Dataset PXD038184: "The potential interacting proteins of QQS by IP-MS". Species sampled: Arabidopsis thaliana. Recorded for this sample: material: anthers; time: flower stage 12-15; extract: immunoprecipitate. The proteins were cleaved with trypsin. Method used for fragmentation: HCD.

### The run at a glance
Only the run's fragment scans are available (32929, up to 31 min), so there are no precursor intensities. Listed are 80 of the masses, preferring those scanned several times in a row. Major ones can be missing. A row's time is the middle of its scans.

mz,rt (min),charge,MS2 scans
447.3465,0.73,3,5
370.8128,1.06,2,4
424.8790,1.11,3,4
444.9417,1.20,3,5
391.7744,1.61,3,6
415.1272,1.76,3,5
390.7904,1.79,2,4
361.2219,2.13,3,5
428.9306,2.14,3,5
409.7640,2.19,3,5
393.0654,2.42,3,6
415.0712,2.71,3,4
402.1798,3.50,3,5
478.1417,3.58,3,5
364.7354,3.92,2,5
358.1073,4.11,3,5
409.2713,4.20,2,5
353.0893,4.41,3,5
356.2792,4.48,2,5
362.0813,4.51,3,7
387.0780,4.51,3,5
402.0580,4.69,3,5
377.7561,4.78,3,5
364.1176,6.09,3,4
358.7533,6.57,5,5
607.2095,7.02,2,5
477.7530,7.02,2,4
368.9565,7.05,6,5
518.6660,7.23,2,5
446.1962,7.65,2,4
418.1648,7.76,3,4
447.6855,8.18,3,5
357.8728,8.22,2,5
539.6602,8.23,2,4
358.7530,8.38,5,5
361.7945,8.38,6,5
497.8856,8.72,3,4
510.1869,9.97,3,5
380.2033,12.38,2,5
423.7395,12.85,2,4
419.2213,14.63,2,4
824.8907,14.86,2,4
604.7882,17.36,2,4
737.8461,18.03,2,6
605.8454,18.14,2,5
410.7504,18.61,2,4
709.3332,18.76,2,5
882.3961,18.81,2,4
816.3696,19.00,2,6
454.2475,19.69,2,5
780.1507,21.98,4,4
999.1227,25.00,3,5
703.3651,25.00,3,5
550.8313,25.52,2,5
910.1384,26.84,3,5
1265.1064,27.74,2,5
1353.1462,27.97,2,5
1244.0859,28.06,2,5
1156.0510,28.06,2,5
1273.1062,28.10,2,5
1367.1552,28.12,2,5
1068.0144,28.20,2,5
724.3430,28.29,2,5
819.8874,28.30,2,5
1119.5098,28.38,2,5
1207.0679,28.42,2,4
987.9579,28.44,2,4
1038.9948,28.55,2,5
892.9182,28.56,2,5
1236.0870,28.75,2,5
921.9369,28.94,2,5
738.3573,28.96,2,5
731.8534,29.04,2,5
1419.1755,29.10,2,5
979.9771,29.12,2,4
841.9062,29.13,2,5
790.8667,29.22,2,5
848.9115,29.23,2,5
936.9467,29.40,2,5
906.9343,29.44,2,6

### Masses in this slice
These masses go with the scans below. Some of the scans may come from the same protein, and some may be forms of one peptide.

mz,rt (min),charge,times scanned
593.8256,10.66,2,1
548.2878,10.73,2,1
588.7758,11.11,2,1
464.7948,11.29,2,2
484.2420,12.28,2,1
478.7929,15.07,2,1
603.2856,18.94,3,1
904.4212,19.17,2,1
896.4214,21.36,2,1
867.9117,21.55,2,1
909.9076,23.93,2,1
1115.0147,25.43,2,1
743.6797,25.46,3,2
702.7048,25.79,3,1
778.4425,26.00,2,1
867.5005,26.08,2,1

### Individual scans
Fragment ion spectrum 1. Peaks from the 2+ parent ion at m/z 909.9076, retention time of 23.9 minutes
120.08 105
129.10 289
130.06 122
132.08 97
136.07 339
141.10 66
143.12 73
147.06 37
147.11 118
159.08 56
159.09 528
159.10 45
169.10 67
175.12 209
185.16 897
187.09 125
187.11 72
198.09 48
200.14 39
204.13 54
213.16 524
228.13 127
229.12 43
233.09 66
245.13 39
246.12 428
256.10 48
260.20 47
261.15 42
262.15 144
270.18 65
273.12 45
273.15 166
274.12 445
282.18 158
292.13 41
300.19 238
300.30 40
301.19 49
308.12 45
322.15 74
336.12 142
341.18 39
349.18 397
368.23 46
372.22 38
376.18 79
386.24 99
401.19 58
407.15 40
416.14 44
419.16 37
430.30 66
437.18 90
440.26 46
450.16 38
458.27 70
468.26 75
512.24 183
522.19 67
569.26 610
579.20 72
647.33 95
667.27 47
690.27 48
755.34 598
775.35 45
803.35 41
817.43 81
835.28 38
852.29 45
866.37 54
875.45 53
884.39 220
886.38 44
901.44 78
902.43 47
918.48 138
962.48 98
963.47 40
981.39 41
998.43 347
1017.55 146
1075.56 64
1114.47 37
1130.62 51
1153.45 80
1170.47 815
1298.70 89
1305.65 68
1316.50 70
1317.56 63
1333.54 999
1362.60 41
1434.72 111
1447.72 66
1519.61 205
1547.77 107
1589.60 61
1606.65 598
Ion assignments:
175.12,y1
262.15,y2
349.18,y3
512.24,y4
569.26,y5
755.34,y6
884.39,y7
998.43,y8
1170.47,y9
1333.54,y10
667.27,y10^2+
1519.61,y11
1606.65,y12
213.16,b2
300.19,b3
245.13,y2-NH3
866.37,y7-H2O
981.39,y8-NH3
1153.45,y9-NH3
1316.50,y10-NH3
282.18,b3-H2O
468.26,b4-H2O
185.16,a2
169.10,VS-H2O internal
187.11,VS internal
246.12,SW-CO internal
256.10,SW-H2O internal
274.12,SW internal
308.12,GYS internal
336.12,YD[+57.0215] internal
416.14,D[+57.0215]NE internal
437.18,SWY internal
450.16,YD[+57.0215]N internal
579.20,YD[+57.0215]NE internal
136.07,Imm-Y
159.09,Imm-W
Best match: LVSWYD[+57.0215]NEWGYSSR (90%)
Protein: Glyceraldehyde-3-phosphate dehydrogenase GAPC2, cytosolic (GAPC2, Q9FX54) (or a close relative)

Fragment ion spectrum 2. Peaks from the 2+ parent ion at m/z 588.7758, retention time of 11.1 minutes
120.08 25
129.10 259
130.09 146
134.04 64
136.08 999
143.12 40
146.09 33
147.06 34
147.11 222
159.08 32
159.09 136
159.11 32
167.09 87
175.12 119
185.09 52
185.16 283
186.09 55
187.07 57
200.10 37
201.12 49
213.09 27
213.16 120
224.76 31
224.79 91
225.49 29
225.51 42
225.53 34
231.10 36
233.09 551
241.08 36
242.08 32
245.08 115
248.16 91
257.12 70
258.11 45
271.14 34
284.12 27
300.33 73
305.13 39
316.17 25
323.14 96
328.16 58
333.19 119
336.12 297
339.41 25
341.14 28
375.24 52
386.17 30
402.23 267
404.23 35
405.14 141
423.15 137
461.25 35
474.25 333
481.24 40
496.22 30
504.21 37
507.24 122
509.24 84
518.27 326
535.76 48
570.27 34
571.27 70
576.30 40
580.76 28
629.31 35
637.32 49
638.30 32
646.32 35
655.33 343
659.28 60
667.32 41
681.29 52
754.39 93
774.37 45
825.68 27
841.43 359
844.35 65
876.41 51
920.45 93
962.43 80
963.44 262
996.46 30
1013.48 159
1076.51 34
Ion assignments:
147.11,y1
333.19,y2
461.25,y3
518.27,y4
655.33,y5
328.16,y5^2+
754.39,y6
841.43,y7
1013.48,y8
507.24,y8^2+
336.12,b2
423.15,b3
659.28,b5
844.35,b7
129.10,y1-H2O
130.09,y1-NH3
316.17,y2-NH3
638.30,y5-NH3
996.46,y8-NH3
405.14,b3-H2O
504.21,b4-H2O
186.09,GQ internal
323.14,HGQ internal
496.22,D[+57.0215]SVH internal
136.08,Imm-Y
159.09,Imm-W
Best match: YD[+57.0215]SVHGQWK (85%) / [+57.0215]-YDSVHGQWK (5%)
Protein: Glyceraldehyde-3-phosphate dehydrogenase GAPC2, cytosolic (GAPC2, Q9FX54) (or a close relative)

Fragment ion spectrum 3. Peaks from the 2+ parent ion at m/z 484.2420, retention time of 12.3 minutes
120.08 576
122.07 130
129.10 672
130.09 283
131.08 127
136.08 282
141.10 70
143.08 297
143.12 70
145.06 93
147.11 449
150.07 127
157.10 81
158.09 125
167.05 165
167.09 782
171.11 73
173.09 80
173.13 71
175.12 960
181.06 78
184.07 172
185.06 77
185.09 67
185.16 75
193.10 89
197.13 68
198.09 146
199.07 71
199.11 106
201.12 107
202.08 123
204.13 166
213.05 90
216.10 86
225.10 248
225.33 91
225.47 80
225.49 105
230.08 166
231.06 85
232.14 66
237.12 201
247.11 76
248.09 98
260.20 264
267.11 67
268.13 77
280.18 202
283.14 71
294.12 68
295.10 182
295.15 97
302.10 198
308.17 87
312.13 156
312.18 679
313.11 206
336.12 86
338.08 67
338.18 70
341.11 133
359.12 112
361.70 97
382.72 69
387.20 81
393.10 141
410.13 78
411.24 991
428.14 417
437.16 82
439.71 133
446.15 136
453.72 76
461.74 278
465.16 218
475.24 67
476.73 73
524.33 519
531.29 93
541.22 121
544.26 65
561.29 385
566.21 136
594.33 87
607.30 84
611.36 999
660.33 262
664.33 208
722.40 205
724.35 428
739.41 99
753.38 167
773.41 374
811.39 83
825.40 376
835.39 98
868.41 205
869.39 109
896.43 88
Ion assignments:
147.11,y1
260.20,y2
561.29,y4
724.35,y5
825.40,y6
896.43,y7
143.08,b2
129.10,y1-H2O
130.09,y1-NH3
544.26,y4-NH3
439.71,y7-H2O^2+
475.24,parent-H2O^2+
136.08,Imm-Y
Best match: AATYD[+57.0215]EIK (40%) / AATYDE[+57.0215]IK (35%)
Protein: Glyceraldehyde-3-phosphate dehydrogenase GAPC2, cytosolic (GAPC2, Q9FX54) (or a close relative), if the peptide is right

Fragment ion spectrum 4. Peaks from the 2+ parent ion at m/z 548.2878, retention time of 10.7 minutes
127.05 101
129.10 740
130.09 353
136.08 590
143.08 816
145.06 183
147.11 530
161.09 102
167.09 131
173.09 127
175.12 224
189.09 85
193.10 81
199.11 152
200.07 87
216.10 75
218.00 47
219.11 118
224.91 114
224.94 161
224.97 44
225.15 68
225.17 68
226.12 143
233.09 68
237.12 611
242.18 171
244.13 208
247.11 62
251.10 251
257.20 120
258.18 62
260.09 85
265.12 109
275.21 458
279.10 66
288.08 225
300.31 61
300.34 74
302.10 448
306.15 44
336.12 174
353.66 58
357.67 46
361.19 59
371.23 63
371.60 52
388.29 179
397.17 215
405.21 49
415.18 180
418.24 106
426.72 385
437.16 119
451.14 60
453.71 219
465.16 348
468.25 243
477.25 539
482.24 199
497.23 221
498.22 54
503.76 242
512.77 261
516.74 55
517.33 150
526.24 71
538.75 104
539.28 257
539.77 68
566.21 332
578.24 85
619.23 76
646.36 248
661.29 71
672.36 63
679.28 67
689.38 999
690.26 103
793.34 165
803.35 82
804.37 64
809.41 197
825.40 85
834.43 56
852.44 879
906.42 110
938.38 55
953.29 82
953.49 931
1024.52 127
Ion assignments:
147.11,y1
275.21,y2
388.29,y3
517.33,y4
689.38,y5
852.44,y6
426.72,y6^2+
953.49,y7
477.25,y7^2+
1024.52,y8
512.77,y8^2+
143.08,b2
244.13,b3
129.10,y1-H2O
130.09,y1-NH3
257.20,y2-H2O
258.18,y2-NH3
672.36,y5-NH3
834.43,y6-H2O
468.25,y7-H2O^2+
503.76,y8-H2O^2+
226.12,b3-H2O
690.26,b6-H2O
803.35,b7-H2O
539.28,parent-H2O^2+
539.77,parent-NH3^2+
173.09,AT internal
237.12,TY-CO internal
242.18,IK internal
247.11,TY-H2O internal
265.12,TY internal
302.10,D[+57.0215]E internal
336.12,YD[+57.0215] internal
371.23,EIK internal
397.17,D[+57.0215]EI-H2O internal
415.18,D[+57.0215]EI internal
465.16,YD[+57.0215]E internal
566.21,TYD[+57.0215]E internal
578.24,YD[+57.0215]EI internal
136.08,Imm-Y
Best match: AATYD[+57.0215]EIKK (75%)
Protein: Glyceraldehyde-3-phosphate dehydrogenase GAPC2, cytosolic (GAPC2, Q9FX54) (or a close relative), if the peptide is right

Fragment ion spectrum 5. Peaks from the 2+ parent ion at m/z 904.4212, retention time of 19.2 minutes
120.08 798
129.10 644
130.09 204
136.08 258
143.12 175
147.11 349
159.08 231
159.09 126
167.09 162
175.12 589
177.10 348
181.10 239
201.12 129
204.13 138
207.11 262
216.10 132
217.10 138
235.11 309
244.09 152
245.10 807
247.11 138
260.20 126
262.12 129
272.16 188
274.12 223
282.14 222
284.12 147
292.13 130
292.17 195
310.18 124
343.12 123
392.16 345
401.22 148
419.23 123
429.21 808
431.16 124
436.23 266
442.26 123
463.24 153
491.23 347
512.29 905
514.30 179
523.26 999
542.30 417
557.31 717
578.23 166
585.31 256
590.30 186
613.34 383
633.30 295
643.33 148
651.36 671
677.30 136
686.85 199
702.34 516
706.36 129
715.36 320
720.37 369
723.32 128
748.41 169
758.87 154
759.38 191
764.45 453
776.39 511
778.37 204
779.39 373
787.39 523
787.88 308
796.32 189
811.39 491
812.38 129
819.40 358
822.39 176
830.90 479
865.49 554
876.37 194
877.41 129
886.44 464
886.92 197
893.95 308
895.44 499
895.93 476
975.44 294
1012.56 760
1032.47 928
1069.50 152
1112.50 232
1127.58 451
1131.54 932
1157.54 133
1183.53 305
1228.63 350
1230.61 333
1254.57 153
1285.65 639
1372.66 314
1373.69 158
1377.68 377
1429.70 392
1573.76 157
Ion assignments:
147.11,y1
310.18,y2
633.30,y4
876.37,y6
975.44,y7
1032.47,y8
1131.54,y9
1230.61,y10
1377.68,y11
811.39,y13^2+
284.12,b3
431.16,b4
578.23,b5
677.30,b6
129.10,y1-H2O
130.09,y1-NH3
292.17,y2-H2O
779.39,y13-CH4SO^2+
1157.54,b11-H2O
159.08,a2
392.16,PM[+15.9949]F internal
491.23,PM[+15.9949]FV internal
590.30,PM[+15.9949]FVV internal
120.08,Imm-F
136.08,Imm-Y
Best match: DAPM[+15.9949]FVVGVNEH[+57.0215]EYK (50%) / DAPM[+15.9949]FVVGVNEHE[+57.0215]YK (25%)
Protein: Glyceraldehyde-3-phosphate dehydrogenase GAPC2, cytosolic (GAPC2, Q9FX54) (or a close relative), if the peptide is right

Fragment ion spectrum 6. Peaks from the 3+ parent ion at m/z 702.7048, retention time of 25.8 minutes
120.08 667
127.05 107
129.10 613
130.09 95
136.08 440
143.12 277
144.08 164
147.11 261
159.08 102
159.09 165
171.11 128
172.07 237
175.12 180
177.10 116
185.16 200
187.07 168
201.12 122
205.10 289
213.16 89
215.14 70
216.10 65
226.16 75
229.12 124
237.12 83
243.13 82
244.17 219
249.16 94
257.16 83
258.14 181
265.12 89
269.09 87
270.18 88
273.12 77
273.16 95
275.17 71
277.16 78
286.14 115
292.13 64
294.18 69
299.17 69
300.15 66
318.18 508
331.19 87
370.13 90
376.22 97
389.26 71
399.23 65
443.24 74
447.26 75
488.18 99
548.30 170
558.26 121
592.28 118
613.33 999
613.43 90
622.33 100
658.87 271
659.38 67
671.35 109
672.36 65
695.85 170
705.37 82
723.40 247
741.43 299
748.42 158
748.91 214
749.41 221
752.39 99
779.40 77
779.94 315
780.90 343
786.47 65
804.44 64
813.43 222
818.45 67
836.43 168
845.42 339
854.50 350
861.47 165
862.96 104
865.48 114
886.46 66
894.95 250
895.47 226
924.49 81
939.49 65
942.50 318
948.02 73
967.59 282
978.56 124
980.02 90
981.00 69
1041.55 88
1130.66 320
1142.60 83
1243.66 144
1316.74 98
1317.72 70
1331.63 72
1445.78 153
Ion assignments:
147.11,y1
275.17,y2
376.22,y3
447.26,y4
548.30,y5
331.19,y6^2+
748.42,y7
942.50,y8
1041.55,y9
1142.60,y10
1243.66,y11
622.33,y11^2+
695.85,y12^2+
752.39,y13^2+
780.90,y14^2+
845.42,y15^2+
894.95,y16^2+
980.02,y18^2+
205.10,b2
318.18,b3
129.10,y1-H2O
130.09,y1-NH3
257.16,y2-H2O
258.14,y2-NH3
924.49,y8-H2O
613.33,y11-H2O^2+
748.91,y14-CH4SO^2+
813.43,y15-CH4SO^2+
836.43,y15-H2O^2+
862.96,y16-CH4SO^2+
886.46,y16-NH3^2+
177.10,a2
270.18,GIV internal
286.14,VEG internal
300.15,EGL internal
120.08,Imm-F
749.41,y14-CH4SO^2+ 13C
Best match: FGIVEGLM[+15.9949]TTVH[+57.0215]SITATQK (75%)
Protein: Glyceraldehyde-3-phosphate dehydrogenase GAPC2, cytosolic (GAPC2, Q9FX54) (or a close relative), if the peptide is right

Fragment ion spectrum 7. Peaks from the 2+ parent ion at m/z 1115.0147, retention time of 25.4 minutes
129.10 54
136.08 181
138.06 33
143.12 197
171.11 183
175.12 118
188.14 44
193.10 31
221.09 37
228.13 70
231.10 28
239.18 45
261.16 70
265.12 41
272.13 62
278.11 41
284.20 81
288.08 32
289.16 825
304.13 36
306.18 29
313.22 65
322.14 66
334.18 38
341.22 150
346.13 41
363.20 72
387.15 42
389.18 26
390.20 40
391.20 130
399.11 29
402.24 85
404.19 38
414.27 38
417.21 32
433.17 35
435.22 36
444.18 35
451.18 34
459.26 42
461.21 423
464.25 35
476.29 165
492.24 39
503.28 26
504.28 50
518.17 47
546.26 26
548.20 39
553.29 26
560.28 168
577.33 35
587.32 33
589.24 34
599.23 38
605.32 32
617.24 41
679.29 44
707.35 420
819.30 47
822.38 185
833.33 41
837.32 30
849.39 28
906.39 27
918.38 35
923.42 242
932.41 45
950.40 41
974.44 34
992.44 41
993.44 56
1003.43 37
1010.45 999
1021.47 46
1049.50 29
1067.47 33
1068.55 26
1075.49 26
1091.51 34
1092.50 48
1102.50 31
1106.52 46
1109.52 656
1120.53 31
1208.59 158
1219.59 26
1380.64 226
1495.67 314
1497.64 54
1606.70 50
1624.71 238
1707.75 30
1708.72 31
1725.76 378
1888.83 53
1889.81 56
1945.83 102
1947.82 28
Ion assignments:
175.12,y1
289.16,y2
404.19,y3
461.21,y4
560.28,y5
707.35,y6
822.38,y7
923.42,y8
1010.45,y9
1109.52,y10
1208.59,y11
1380.64,y12
1495.67,y13
1624.71,y14
1725.76,y15
1888.83,y16
1945.83,y17
171.11,b2
284.20,b3
341.22,b4
504.28,b5
605.32,b6
849.39,b8
1120.53,b10
1219.59,b11
272.13,y2-NH3
444.18,y4-NH3
906.39,y8-NH3
992.44,y9-H2O
993.44,y9-NH3
1091.51,y10-H2O
1092.50,y10-NH3
546.26,y10-H2O^2+
1606.70,y14-H2O
1707.75,y15-H2O
1708.72,y15-NH3
587.32,b6-H2O
1003.43,b9-H2O
1102.50,b10-H2O
143.12,a2
313.22,a4
476.29,a5
577.33,a6
193.10,GY-CO internal
221.09,GY internal
231.10,TE internal
265.12,YT internal
288.08,DD[+57.0215] internal
304.13,GYT-H2O internal
322.14,GYT internal
334.18,LGY internal
346.13,TED internal
387.15,DD[+57.0215]V internal
435.22,LGYT internal
451.18,GYTE internal
136.08,Imm-Y
Best match: GILGYTEDD[+57.0215]VVSTDFVGDNR (90%)
Protein: Glyceraldehyde-3-phosphate dehydrogenase GAPC2, cytosolic (GAPC2, Q9FX54) (or a close relative)

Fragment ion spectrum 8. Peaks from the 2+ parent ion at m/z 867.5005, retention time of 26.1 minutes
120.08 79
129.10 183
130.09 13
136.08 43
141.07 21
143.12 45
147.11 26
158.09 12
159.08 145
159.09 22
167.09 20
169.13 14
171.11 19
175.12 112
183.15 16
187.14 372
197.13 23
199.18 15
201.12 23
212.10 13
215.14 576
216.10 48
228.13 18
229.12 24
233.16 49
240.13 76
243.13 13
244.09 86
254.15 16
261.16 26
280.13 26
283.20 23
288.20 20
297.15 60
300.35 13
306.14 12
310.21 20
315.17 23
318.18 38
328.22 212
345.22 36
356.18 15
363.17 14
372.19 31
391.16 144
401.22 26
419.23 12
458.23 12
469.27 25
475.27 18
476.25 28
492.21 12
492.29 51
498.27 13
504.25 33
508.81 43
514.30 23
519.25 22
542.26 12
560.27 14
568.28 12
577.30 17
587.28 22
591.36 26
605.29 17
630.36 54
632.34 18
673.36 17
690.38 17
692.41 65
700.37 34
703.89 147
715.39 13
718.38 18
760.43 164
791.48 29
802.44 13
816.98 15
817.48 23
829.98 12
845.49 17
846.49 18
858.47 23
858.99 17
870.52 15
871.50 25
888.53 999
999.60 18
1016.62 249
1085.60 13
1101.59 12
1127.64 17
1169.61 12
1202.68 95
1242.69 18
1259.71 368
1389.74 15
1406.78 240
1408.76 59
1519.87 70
Ion assignments:
175.12,y1
288.20,y2
345.22,y3
492.29,y4
591.36,y5
692.41,y6
791.48,y7
888.53,y8
1016.62,y9
508.81,y9^2+
1202.68,y10
1259.71,y11
630.36,y11^2+
1406.78,y12
703.89,y12^2+
1519.87,y13
760.43,y13^2+
816.98,y14^2+
215.14,b2
328.22,b3
718.38,b6
158.09,y1-NH3
475.27,y4-NH3
870.52,y8-H2O
871.50,y8-NH3
999.60,y9-NH3
1389.74,y12-NH3
197.13,b2-H2O
310.21,b3-H2O
514.30,b5-H2O
700.37,b6-H2O
715.39,b13-NH3^2+
187.14,a2
690.38,a6
858.99,parent-NH3^2+
143.12,GI-CO internal
171.11,GI internal
201.12,VT internal
216.10,GE[+57.0215]-CO internal
233.16,LF-CO internal
244.09,GE[+57.0215] internal
261.16,LF internal
297.15,E[+57.0215]K-H2O internal
315.17,E[+57.0215]K internal
318.18,LFG internal
372.19,GE[+57.0215]K internal
391.16,FGE[+57.0215] internal
504.25,LFGE[+57.0215] internal
519.25,FGE[+57.0215]K internal
120.08,Imm-F
817.48,y14^2+ 13C
Best match: TLLFGE[+57.0215]KPVTVFGIR (90%)
Protein: Glyceraldehyde-3-phosphate dehydrogenase GAPC2, cytosolic (GAPC2, Q9FX54) (or a close relative)

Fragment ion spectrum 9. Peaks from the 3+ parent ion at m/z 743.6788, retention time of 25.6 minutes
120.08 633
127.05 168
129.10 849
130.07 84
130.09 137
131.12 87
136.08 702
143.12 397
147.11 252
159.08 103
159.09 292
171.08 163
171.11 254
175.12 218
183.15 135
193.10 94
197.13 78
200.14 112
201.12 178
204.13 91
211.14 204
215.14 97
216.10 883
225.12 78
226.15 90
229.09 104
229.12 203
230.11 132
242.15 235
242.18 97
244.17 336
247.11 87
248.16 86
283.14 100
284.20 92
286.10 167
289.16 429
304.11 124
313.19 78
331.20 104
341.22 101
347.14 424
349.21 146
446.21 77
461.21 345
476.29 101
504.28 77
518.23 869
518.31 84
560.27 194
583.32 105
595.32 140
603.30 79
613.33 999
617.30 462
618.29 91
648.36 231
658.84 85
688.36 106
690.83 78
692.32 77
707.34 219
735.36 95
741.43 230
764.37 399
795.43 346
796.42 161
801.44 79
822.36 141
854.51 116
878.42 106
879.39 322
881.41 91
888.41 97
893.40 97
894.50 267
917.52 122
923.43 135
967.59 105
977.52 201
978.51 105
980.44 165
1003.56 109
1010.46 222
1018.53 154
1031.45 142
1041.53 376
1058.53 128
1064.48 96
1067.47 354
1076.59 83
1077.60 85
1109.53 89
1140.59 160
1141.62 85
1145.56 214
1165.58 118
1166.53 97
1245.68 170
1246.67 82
Same neutral mass as scan 7, in a different charge state and at about the same time. A modification may sit on another residue here, which would move the fragments between the two sites. Recurring here: that scan's b2, b3, b4, b5, y1 and y2.
Ion assignments:
175.12,y1
289.16,y2
461.21,y3
518.23,y4
617.30,y5
764.37,y6
879.39,y7
980.44,y8
1067.47,y9
1166.53,y10
171.11,b2
284.20,b3
341.22,b4
504.28,b5
143.12,a2
476.29,a5
286.10,STD-H2O internal
304.11,STD internal
120.08,Imm-F
136.08,Imm-Y
Best match: GILGYTEDDVVSTDFVGD[+57.0215]NR (90%)
Protein: Glyceraldehyde-3-phosphate dehydrogenase GAPC2, cytosolic (GAPC2, Q9FX54) (or a close relative)

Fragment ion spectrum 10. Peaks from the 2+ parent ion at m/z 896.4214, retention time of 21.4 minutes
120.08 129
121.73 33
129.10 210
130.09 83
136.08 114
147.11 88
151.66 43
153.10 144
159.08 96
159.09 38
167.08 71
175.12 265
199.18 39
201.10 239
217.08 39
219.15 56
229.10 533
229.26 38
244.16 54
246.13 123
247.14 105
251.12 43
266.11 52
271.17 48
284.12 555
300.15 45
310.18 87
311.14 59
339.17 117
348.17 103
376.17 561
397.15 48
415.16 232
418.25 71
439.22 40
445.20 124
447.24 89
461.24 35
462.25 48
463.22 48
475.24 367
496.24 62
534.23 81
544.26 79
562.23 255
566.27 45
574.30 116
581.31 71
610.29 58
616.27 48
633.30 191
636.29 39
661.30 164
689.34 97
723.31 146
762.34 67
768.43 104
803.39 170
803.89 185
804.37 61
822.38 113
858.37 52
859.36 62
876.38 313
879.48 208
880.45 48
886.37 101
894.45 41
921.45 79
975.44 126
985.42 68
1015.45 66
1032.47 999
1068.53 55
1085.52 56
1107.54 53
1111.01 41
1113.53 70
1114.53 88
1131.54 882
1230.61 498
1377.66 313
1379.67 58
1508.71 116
Ion assignments:
147.11,y1
310.18,y2
439.22,y3
633.30,y4
762.34,y5
876.38,y6
975.44,y7
1032.47,y8
1131.54,y9
566.27,y9^2+
1230.61,y10
689.34,y11^2+
1508.71,y12
803.39,y13^2+
284.12,b3
415.16,b4
562.23,b5
661.30,b6
129.10,y1-H2O
130.09,y1-NH3
616.27,y4-NH3
858.37,y6-H2O
859.36,y6-NH3
1015.45,y8-NH3
1113.53,y9-H2O
266.11,b3-H2O
397.15,b4-H2O
159.08,a2
534.23,a5
201.10,PM-CO internal
219.15,FV-CO internal
229.10,PM internal
247.14,FV internal
376.17,PMF internal
475.24,PMFV internal
574.30,PMFVV internal
120.08,Imm-F
136.08,Imm-Y
803.89,y13^2+ 13C
1114.53,y9-H2O 13C
Best match: DAPMFVVGVNEH[+57.0215]EYK (40%) / DAPMFVVGVNEHE[+57.0215]YK (35%)
Protein: Glyceraldehyde-3-phosphate dehydrogenase GAPC2, cytosolic (GAPC2, Q9FX54) (or a close relative), if the peptide is right

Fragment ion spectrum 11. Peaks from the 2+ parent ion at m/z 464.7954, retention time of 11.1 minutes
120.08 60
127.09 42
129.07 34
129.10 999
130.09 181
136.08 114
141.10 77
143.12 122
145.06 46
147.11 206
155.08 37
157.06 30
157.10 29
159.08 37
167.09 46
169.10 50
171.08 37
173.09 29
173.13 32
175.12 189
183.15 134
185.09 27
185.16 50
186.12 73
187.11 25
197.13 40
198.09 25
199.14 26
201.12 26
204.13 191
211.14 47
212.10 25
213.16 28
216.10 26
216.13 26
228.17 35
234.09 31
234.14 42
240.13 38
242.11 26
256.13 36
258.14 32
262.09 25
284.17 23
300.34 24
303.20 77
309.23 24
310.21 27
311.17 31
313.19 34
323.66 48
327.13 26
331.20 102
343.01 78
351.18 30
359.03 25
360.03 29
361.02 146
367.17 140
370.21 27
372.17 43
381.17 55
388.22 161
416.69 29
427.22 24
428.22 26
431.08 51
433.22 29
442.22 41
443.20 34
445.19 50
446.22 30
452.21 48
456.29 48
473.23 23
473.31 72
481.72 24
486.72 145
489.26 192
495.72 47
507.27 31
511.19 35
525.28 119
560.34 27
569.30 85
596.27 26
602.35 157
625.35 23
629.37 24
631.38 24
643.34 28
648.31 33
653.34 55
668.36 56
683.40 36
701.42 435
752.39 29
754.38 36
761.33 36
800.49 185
Ion assignments:
147.11,y1
234.14,y2
331.20,y3
489.26,y5
602.35,y6
701.42,y7
800.49,y8
228.17,b2
129.10,y1-H2O
130.09,y1-NH3
216.13,y2-H2O
313.19,y3-H2O
211.14,b2-NH3
309.23,b3-H2O
310.21,b3-NH3
456.29,parent-NH3^2+
256.13,SAP internal
Best match: KVVISAPSK (99%)
Protein: Glyceraldehyde-3-phosphate dehydrogenase GAPC2, cytosolic (GAPC2, Q9FX54) (or a close relative)

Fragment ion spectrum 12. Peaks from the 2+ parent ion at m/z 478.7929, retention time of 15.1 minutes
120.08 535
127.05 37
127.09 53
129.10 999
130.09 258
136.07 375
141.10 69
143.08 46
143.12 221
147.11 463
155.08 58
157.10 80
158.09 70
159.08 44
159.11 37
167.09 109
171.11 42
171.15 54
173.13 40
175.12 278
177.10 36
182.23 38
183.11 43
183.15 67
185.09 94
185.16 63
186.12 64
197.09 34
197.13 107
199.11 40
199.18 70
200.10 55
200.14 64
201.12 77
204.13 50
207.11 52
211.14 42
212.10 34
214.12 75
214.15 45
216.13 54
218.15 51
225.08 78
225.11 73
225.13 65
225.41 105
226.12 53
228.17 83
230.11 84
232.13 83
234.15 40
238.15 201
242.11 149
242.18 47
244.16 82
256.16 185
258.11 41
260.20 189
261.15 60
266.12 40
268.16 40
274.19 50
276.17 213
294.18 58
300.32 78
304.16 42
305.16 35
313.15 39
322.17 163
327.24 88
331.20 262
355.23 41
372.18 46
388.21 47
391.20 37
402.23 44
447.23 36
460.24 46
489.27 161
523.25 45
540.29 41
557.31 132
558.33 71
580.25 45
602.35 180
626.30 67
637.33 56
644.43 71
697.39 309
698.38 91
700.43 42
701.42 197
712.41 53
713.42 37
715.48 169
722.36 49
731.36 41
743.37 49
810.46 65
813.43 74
Against scan 11, this peptide measures about 28.00 Da heavier. The peaks in common include that scan's y1, y2, y3, y5, y6 and y7. Moved by the same mass: scan 11's b2 to 256.16.
Ion assignments:
147.11,y1
234.15,y2
331.20,y3
402.23,y4
489.27,y5
602.35,y6
701.42,y7
157.10,b1
256.16,b2
355.23,b3
810.46,b8
130.09,y1-NH3
216.13,y2-H2O
238.15,b2-H2O
129.10,a1
228.17,a2
327.24,a3
Best match: [+27.9949]-KVVISAPSK (80%) / K[+27.9949]VVISAPSK (5%)
Protein: Glyceraldehyde-3-phosphate dehydrogenase GAPC2, cytosolic (GAPC2, Q9FX54) (or a close relative)

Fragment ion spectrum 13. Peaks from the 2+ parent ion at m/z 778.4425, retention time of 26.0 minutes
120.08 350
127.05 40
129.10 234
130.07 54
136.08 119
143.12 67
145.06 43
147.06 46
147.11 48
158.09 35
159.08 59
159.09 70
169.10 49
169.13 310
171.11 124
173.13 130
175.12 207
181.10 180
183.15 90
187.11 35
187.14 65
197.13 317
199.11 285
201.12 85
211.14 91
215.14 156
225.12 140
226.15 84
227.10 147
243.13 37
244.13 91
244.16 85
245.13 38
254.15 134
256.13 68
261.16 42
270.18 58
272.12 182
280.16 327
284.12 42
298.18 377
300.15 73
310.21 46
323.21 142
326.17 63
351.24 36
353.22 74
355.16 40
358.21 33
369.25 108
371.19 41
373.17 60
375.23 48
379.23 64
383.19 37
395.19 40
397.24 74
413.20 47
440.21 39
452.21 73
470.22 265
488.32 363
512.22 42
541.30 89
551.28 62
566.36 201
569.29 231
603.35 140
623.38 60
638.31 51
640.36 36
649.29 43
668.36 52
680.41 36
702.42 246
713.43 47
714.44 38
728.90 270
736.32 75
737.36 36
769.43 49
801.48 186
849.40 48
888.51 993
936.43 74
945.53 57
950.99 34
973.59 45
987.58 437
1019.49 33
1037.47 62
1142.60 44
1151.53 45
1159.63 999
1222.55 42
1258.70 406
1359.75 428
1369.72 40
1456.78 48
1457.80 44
Ion assignments:
175.12,y1
375.23,y3
488.32,y4
603.35,y5
702.42,y6
801.48,y7
888.51,y8
987.58,y9
1159.63,y10
1258.70,y11
1359.75,y12
728.90,y13^2+
197.13,b2
298.18,b3
397.24,b4
569.29,b5
668.36,b6
158.09,y1-NH3
358.21,y3-NH3
1142.60,y10-NH3
280.16,b3-H2O
379.23,b4-H2O
551.28,b5-H2O
169.13,a2
270.18,a3
369.25,a4
541.30,a5
640.36,a6
769.43,parent-H2O^2+
169.10,VS-H2O internal
171.11,PT-CO internal
173.13,TV-CO internal
181.10,PT-H2O internal
187.11,VS internal
187.14,LT-CO internal
199.11,PT internal
201.12,TV internal
215.14,LT internal
244.13,VD[+57.0215]-CO internal
272.12,VD[+57.0215] internal
355.16,TVD[+57.0215]-H2O internal
373.17,TVD[+57.0215] internal
470.22,PTVD[+57.0215] internal
Best match: VPTVD[+57.0215]VSVVDLTVR (90%)
Protein: Glyceraldehyde-3-phosphate dehydrogenase GAPC2, cytosolic (GAPC2, Q9FX54) (or a close relative)

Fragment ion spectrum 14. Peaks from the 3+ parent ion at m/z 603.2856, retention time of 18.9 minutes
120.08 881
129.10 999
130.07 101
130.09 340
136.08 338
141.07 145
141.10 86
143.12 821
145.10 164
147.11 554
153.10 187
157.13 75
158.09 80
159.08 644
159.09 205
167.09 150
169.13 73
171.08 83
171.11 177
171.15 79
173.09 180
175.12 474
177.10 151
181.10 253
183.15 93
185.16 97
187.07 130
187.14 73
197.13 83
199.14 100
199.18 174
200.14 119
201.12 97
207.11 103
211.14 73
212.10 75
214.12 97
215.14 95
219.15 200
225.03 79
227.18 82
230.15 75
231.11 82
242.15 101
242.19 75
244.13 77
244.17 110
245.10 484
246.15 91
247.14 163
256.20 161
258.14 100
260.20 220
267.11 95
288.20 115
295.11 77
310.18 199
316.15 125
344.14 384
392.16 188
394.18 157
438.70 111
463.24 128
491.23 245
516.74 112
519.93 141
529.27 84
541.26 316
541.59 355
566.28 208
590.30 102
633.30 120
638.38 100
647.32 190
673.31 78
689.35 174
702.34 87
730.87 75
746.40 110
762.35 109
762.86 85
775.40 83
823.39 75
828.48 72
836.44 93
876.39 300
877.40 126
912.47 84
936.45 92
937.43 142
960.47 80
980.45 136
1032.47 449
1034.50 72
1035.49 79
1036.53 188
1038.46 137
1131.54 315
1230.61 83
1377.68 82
Ion assignments:
147.11,y1
310.18,y2
633.30,y4
762.35,y5
876.39,y6
438.70,y6^2+
1032.47,y8
516.74,y8^2+
1131.54,y9
566.28,y9^2+
1230.61,y10
1377.68,y11
689.35,y11^2+
762.86,y12^2+
541.26,y13^3+
187.07,b2
129.10,y1-H2O
130.09,y1-NH3
730.87,y12-CH4SO^2+
159.08,a2
392.16,PM[+15.9949]F internal
491.23,PM[+15.9949]FV internal
590.30,PM[+15.9949]FVV internal
647.32,PM[+15.9949]FVVG internal
120.08,Imm-F
136.08,Imm-Y
541.59,y13^3+ 13C
Best match: DAPM[+15.9949]FVVGVNEH[+57.0215]EYK (50%) / DAPM[+15.9949]FVVGVNEHE[+57.0215]YK (20%)
Protein: Glyceraldehyde-3-phosphate dehydrogenase GAPC2, cytosolic (GAPC2, Q9FX54) (or a close relative), if the peptide is right

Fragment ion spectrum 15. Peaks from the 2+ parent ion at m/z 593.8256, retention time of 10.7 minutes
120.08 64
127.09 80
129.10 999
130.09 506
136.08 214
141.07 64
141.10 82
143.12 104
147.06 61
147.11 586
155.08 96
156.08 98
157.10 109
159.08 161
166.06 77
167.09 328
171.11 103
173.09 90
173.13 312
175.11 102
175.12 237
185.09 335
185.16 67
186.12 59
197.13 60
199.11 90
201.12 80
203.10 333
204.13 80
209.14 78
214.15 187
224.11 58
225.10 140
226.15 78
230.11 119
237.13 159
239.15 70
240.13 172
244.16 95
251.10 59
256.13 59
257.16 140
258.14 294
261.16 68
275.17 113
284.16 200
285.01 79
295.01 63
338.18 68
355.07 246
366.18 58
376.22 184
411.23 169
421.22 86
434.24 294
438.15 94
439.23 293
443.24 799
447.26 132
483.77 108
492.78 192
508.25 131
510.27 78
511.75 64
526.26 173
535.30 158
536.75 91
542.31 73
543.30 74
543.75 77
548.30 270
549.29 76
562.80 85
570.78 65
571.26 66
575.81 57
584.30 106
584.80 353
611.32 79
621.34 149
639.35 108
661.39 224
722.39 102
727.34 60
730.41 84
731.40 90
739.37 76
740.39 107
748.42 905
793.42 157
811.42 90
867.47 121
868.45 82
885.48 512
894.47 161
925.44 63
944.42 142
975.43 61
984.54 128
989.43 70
Ion assignments:
147.11,y1
275.17,y2
376.22,y3
447.26,y4
548.30,y5
661.39,y6
748.42,y7
885.48,y8
443.24,y8^2+
984.54,y9
492.78,y9^2+
543.30,y10^2+
203.10,b2
439.23,b4
526.26,b5
639.35,b6
740.39,b7
811.42,b8
129.10,y1-H2O
130.09,y1-NH3
257.16,y2-H2O
258.14,y2-NH3
730.41,y7-H2O
731.40,y7-NH3
867.47,y8-H2O
868.45,y8-NH3
434.24,y8-H2O^2+
483.77,y9-H2O^2+
185.09,b2-H2O
284.16,b3-H2O
421.22,b4-H2O
508.25,b5-H2O
621.34,b6-H2O
722.39,b7-H2O
793.42,b8-H2O
894.47,b9-H2O
175.11,a2
411.23,a4
155.08,TA-H2O internal
173.09,TA internal
173.13,TV-CO internal
201.12,TV internal
209.14,VH-CO internal
225.10,HS internal
230.11,TQ internal
237.13,VH internal
338.18,TVH internal
Best match: TTVHSITATQK (99%)
Protein: Glyceraldehyde-3-phosphate dehydrogenase GAPC2, cytosolic (GAPC2, Q9FX54) (or a close relative)

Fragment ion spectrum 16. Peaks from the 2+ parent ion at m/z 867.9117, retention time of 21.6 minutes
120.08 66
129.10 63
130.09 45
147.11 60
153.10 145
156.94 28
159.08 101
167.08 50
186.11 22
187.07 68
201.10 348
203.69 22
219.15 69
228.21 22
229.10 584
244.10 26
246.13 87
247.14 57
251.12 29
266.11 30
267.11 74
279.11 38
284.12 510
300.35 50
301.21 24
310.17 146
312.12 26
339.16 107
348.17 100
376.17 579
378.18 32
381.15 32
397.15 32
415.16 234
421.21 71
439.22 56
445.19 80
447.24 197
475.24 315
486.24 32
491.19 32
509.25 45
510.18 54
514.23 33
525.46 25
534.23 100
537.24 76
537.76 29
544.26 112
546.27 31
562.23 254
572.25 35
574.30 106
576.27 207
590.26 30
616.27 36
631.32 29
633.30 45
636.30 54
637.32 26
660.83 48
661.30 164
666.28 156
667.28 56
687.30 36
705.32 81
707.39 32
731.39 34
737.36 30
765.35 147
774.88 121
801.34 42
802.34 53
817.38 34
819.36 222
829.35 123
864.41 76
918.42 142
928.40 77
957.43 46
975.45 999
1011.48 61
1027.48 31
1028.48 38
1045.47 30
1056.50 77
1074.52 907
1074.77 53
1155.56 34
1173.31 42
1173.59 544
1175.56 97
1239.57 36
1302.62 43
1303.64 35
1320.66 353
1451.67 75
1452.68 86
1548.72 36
Ion assignments:
147.11,y1
310.17,y2
439.22,y3
576.27,y4
705.32,y5
819.36,y6
918.42,y7
975.45,y8
1074.52,y9
537.76,y9^2+
1173.59,y10
1320.66,y11
660.83,y11^2+
774.88,y13^2+
187.07,b2
284.12,b3
415.16,b4
562.23,b5
661.30,b6
129.10,y1-H2O
130.09,y1-NH3
421.21,y3-H2O
801.34,y6-H2O
802.34,y6-NH3
957.43,y8-H2O
1056.50,y9-H2O
266.11,b3-H2O
397.15,b4-H2O
159.08,a2
534.23,a5
633.30,a6
201.10,PM-CO internal
219.15,FV-CO internal
229.10,PM internal
247.14,FV internal
251.12,MF-CO internal
267.11,EH internal
279.11,MF internal
376.17,PMF internal
381.15,NEH internal
475.24,PMFV internal
574.30,PMFVV internal
631.32,PMFVVG internal
120.08,Imm-F
Best match: DAPMFVVGVNEHEYK (99%)
Protein: Glyceraldehyde-3-phosphate dehydrogenase GAPC2, cytosolic (GAPC2, Q9FX54) (or a close relative)

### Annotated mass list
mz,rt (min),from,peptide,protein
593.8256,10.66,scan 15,TTVHSITATQK,GAPC2 (or a close relative)
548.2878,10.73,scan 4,AATYD[+57.0215]EIKK (uncertain),"GAPC2 (or a close relative), if the peptide is right"
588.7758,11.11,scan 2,YD[+57.0215]SVHGQWK (site uncertain),GAPC2 (or a close relative)
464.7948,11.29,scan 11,KVVISAPSK,GAPC2 (or a close relative)
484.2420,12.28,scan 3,AATYD[+57.0215]EIK (only a guess),"GAPC2 (or a close relative), if the peptide is right"
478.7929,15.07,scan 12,[+27.9949]-KVVISAPSK (site uncertain),GAPC2 (or a close relative)
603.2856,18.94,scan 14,DAPM[+15.9949]FVVGVNEH[+57.0215]EYK (uncertain),"GAPC2 (or a close relative), if the peptide is right"
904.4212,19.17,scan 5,DAPM[+15.9949]FVVGVNEH[+57.0215]EYK (uncertain),"GAPC2 (or a close relative), if the peptide is right"
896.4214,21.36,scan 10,DAPMFVVGVNEH[+57.0215]EYK (only a guess),"GAPC2 (or a close relative), if the peptide is right"
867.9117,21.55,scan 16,DAPMFVVGVNEHEYK,GAPC2 (or a close relative)
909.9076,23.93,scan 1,LVSWYD[+57.0215]NEWGYSSR,GAPC2 (or a close relative)
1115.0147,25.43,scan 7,GILGYTEDD[+57.0215]VVSTDFVGDNR,GAPC2 (or a close relative)
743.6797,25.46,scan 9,GILGYTEDDVVSTDFVGD[+57.0215]NR,GAPC2 (or a close relative)
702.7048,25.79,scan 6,FGIVEGLM[+15.9949]TTVH[+57.0215]SITATQK (uncertain),"GAPC2 (or a close relative), if the peptide is right"
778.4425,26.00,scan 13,VPTVD[+57.0215]VSVVDLTVR,GAPC2 (or a close relative)
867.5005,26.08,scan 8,TLLFGE[+57.0215]KPVTVFGIR,GAPC2 (or a close relative)

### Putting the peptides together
- Scans 1, 2, 7, 8, 9, 11, 12, 13, 15 and 16: 8 peptides of Glyceraldehyde-3-phosphate dehydrogenase GAPC2, cytosolic (GAPC2, Q9FX54). These scans cover residues 51-59, 70-84, 122-145, 180-190, 239-252, 276-295 and 314-327 of its 338 residues. Each could also come from a close relative. Scans 3, 4, 5, 6, 10 and 14 may belong here too.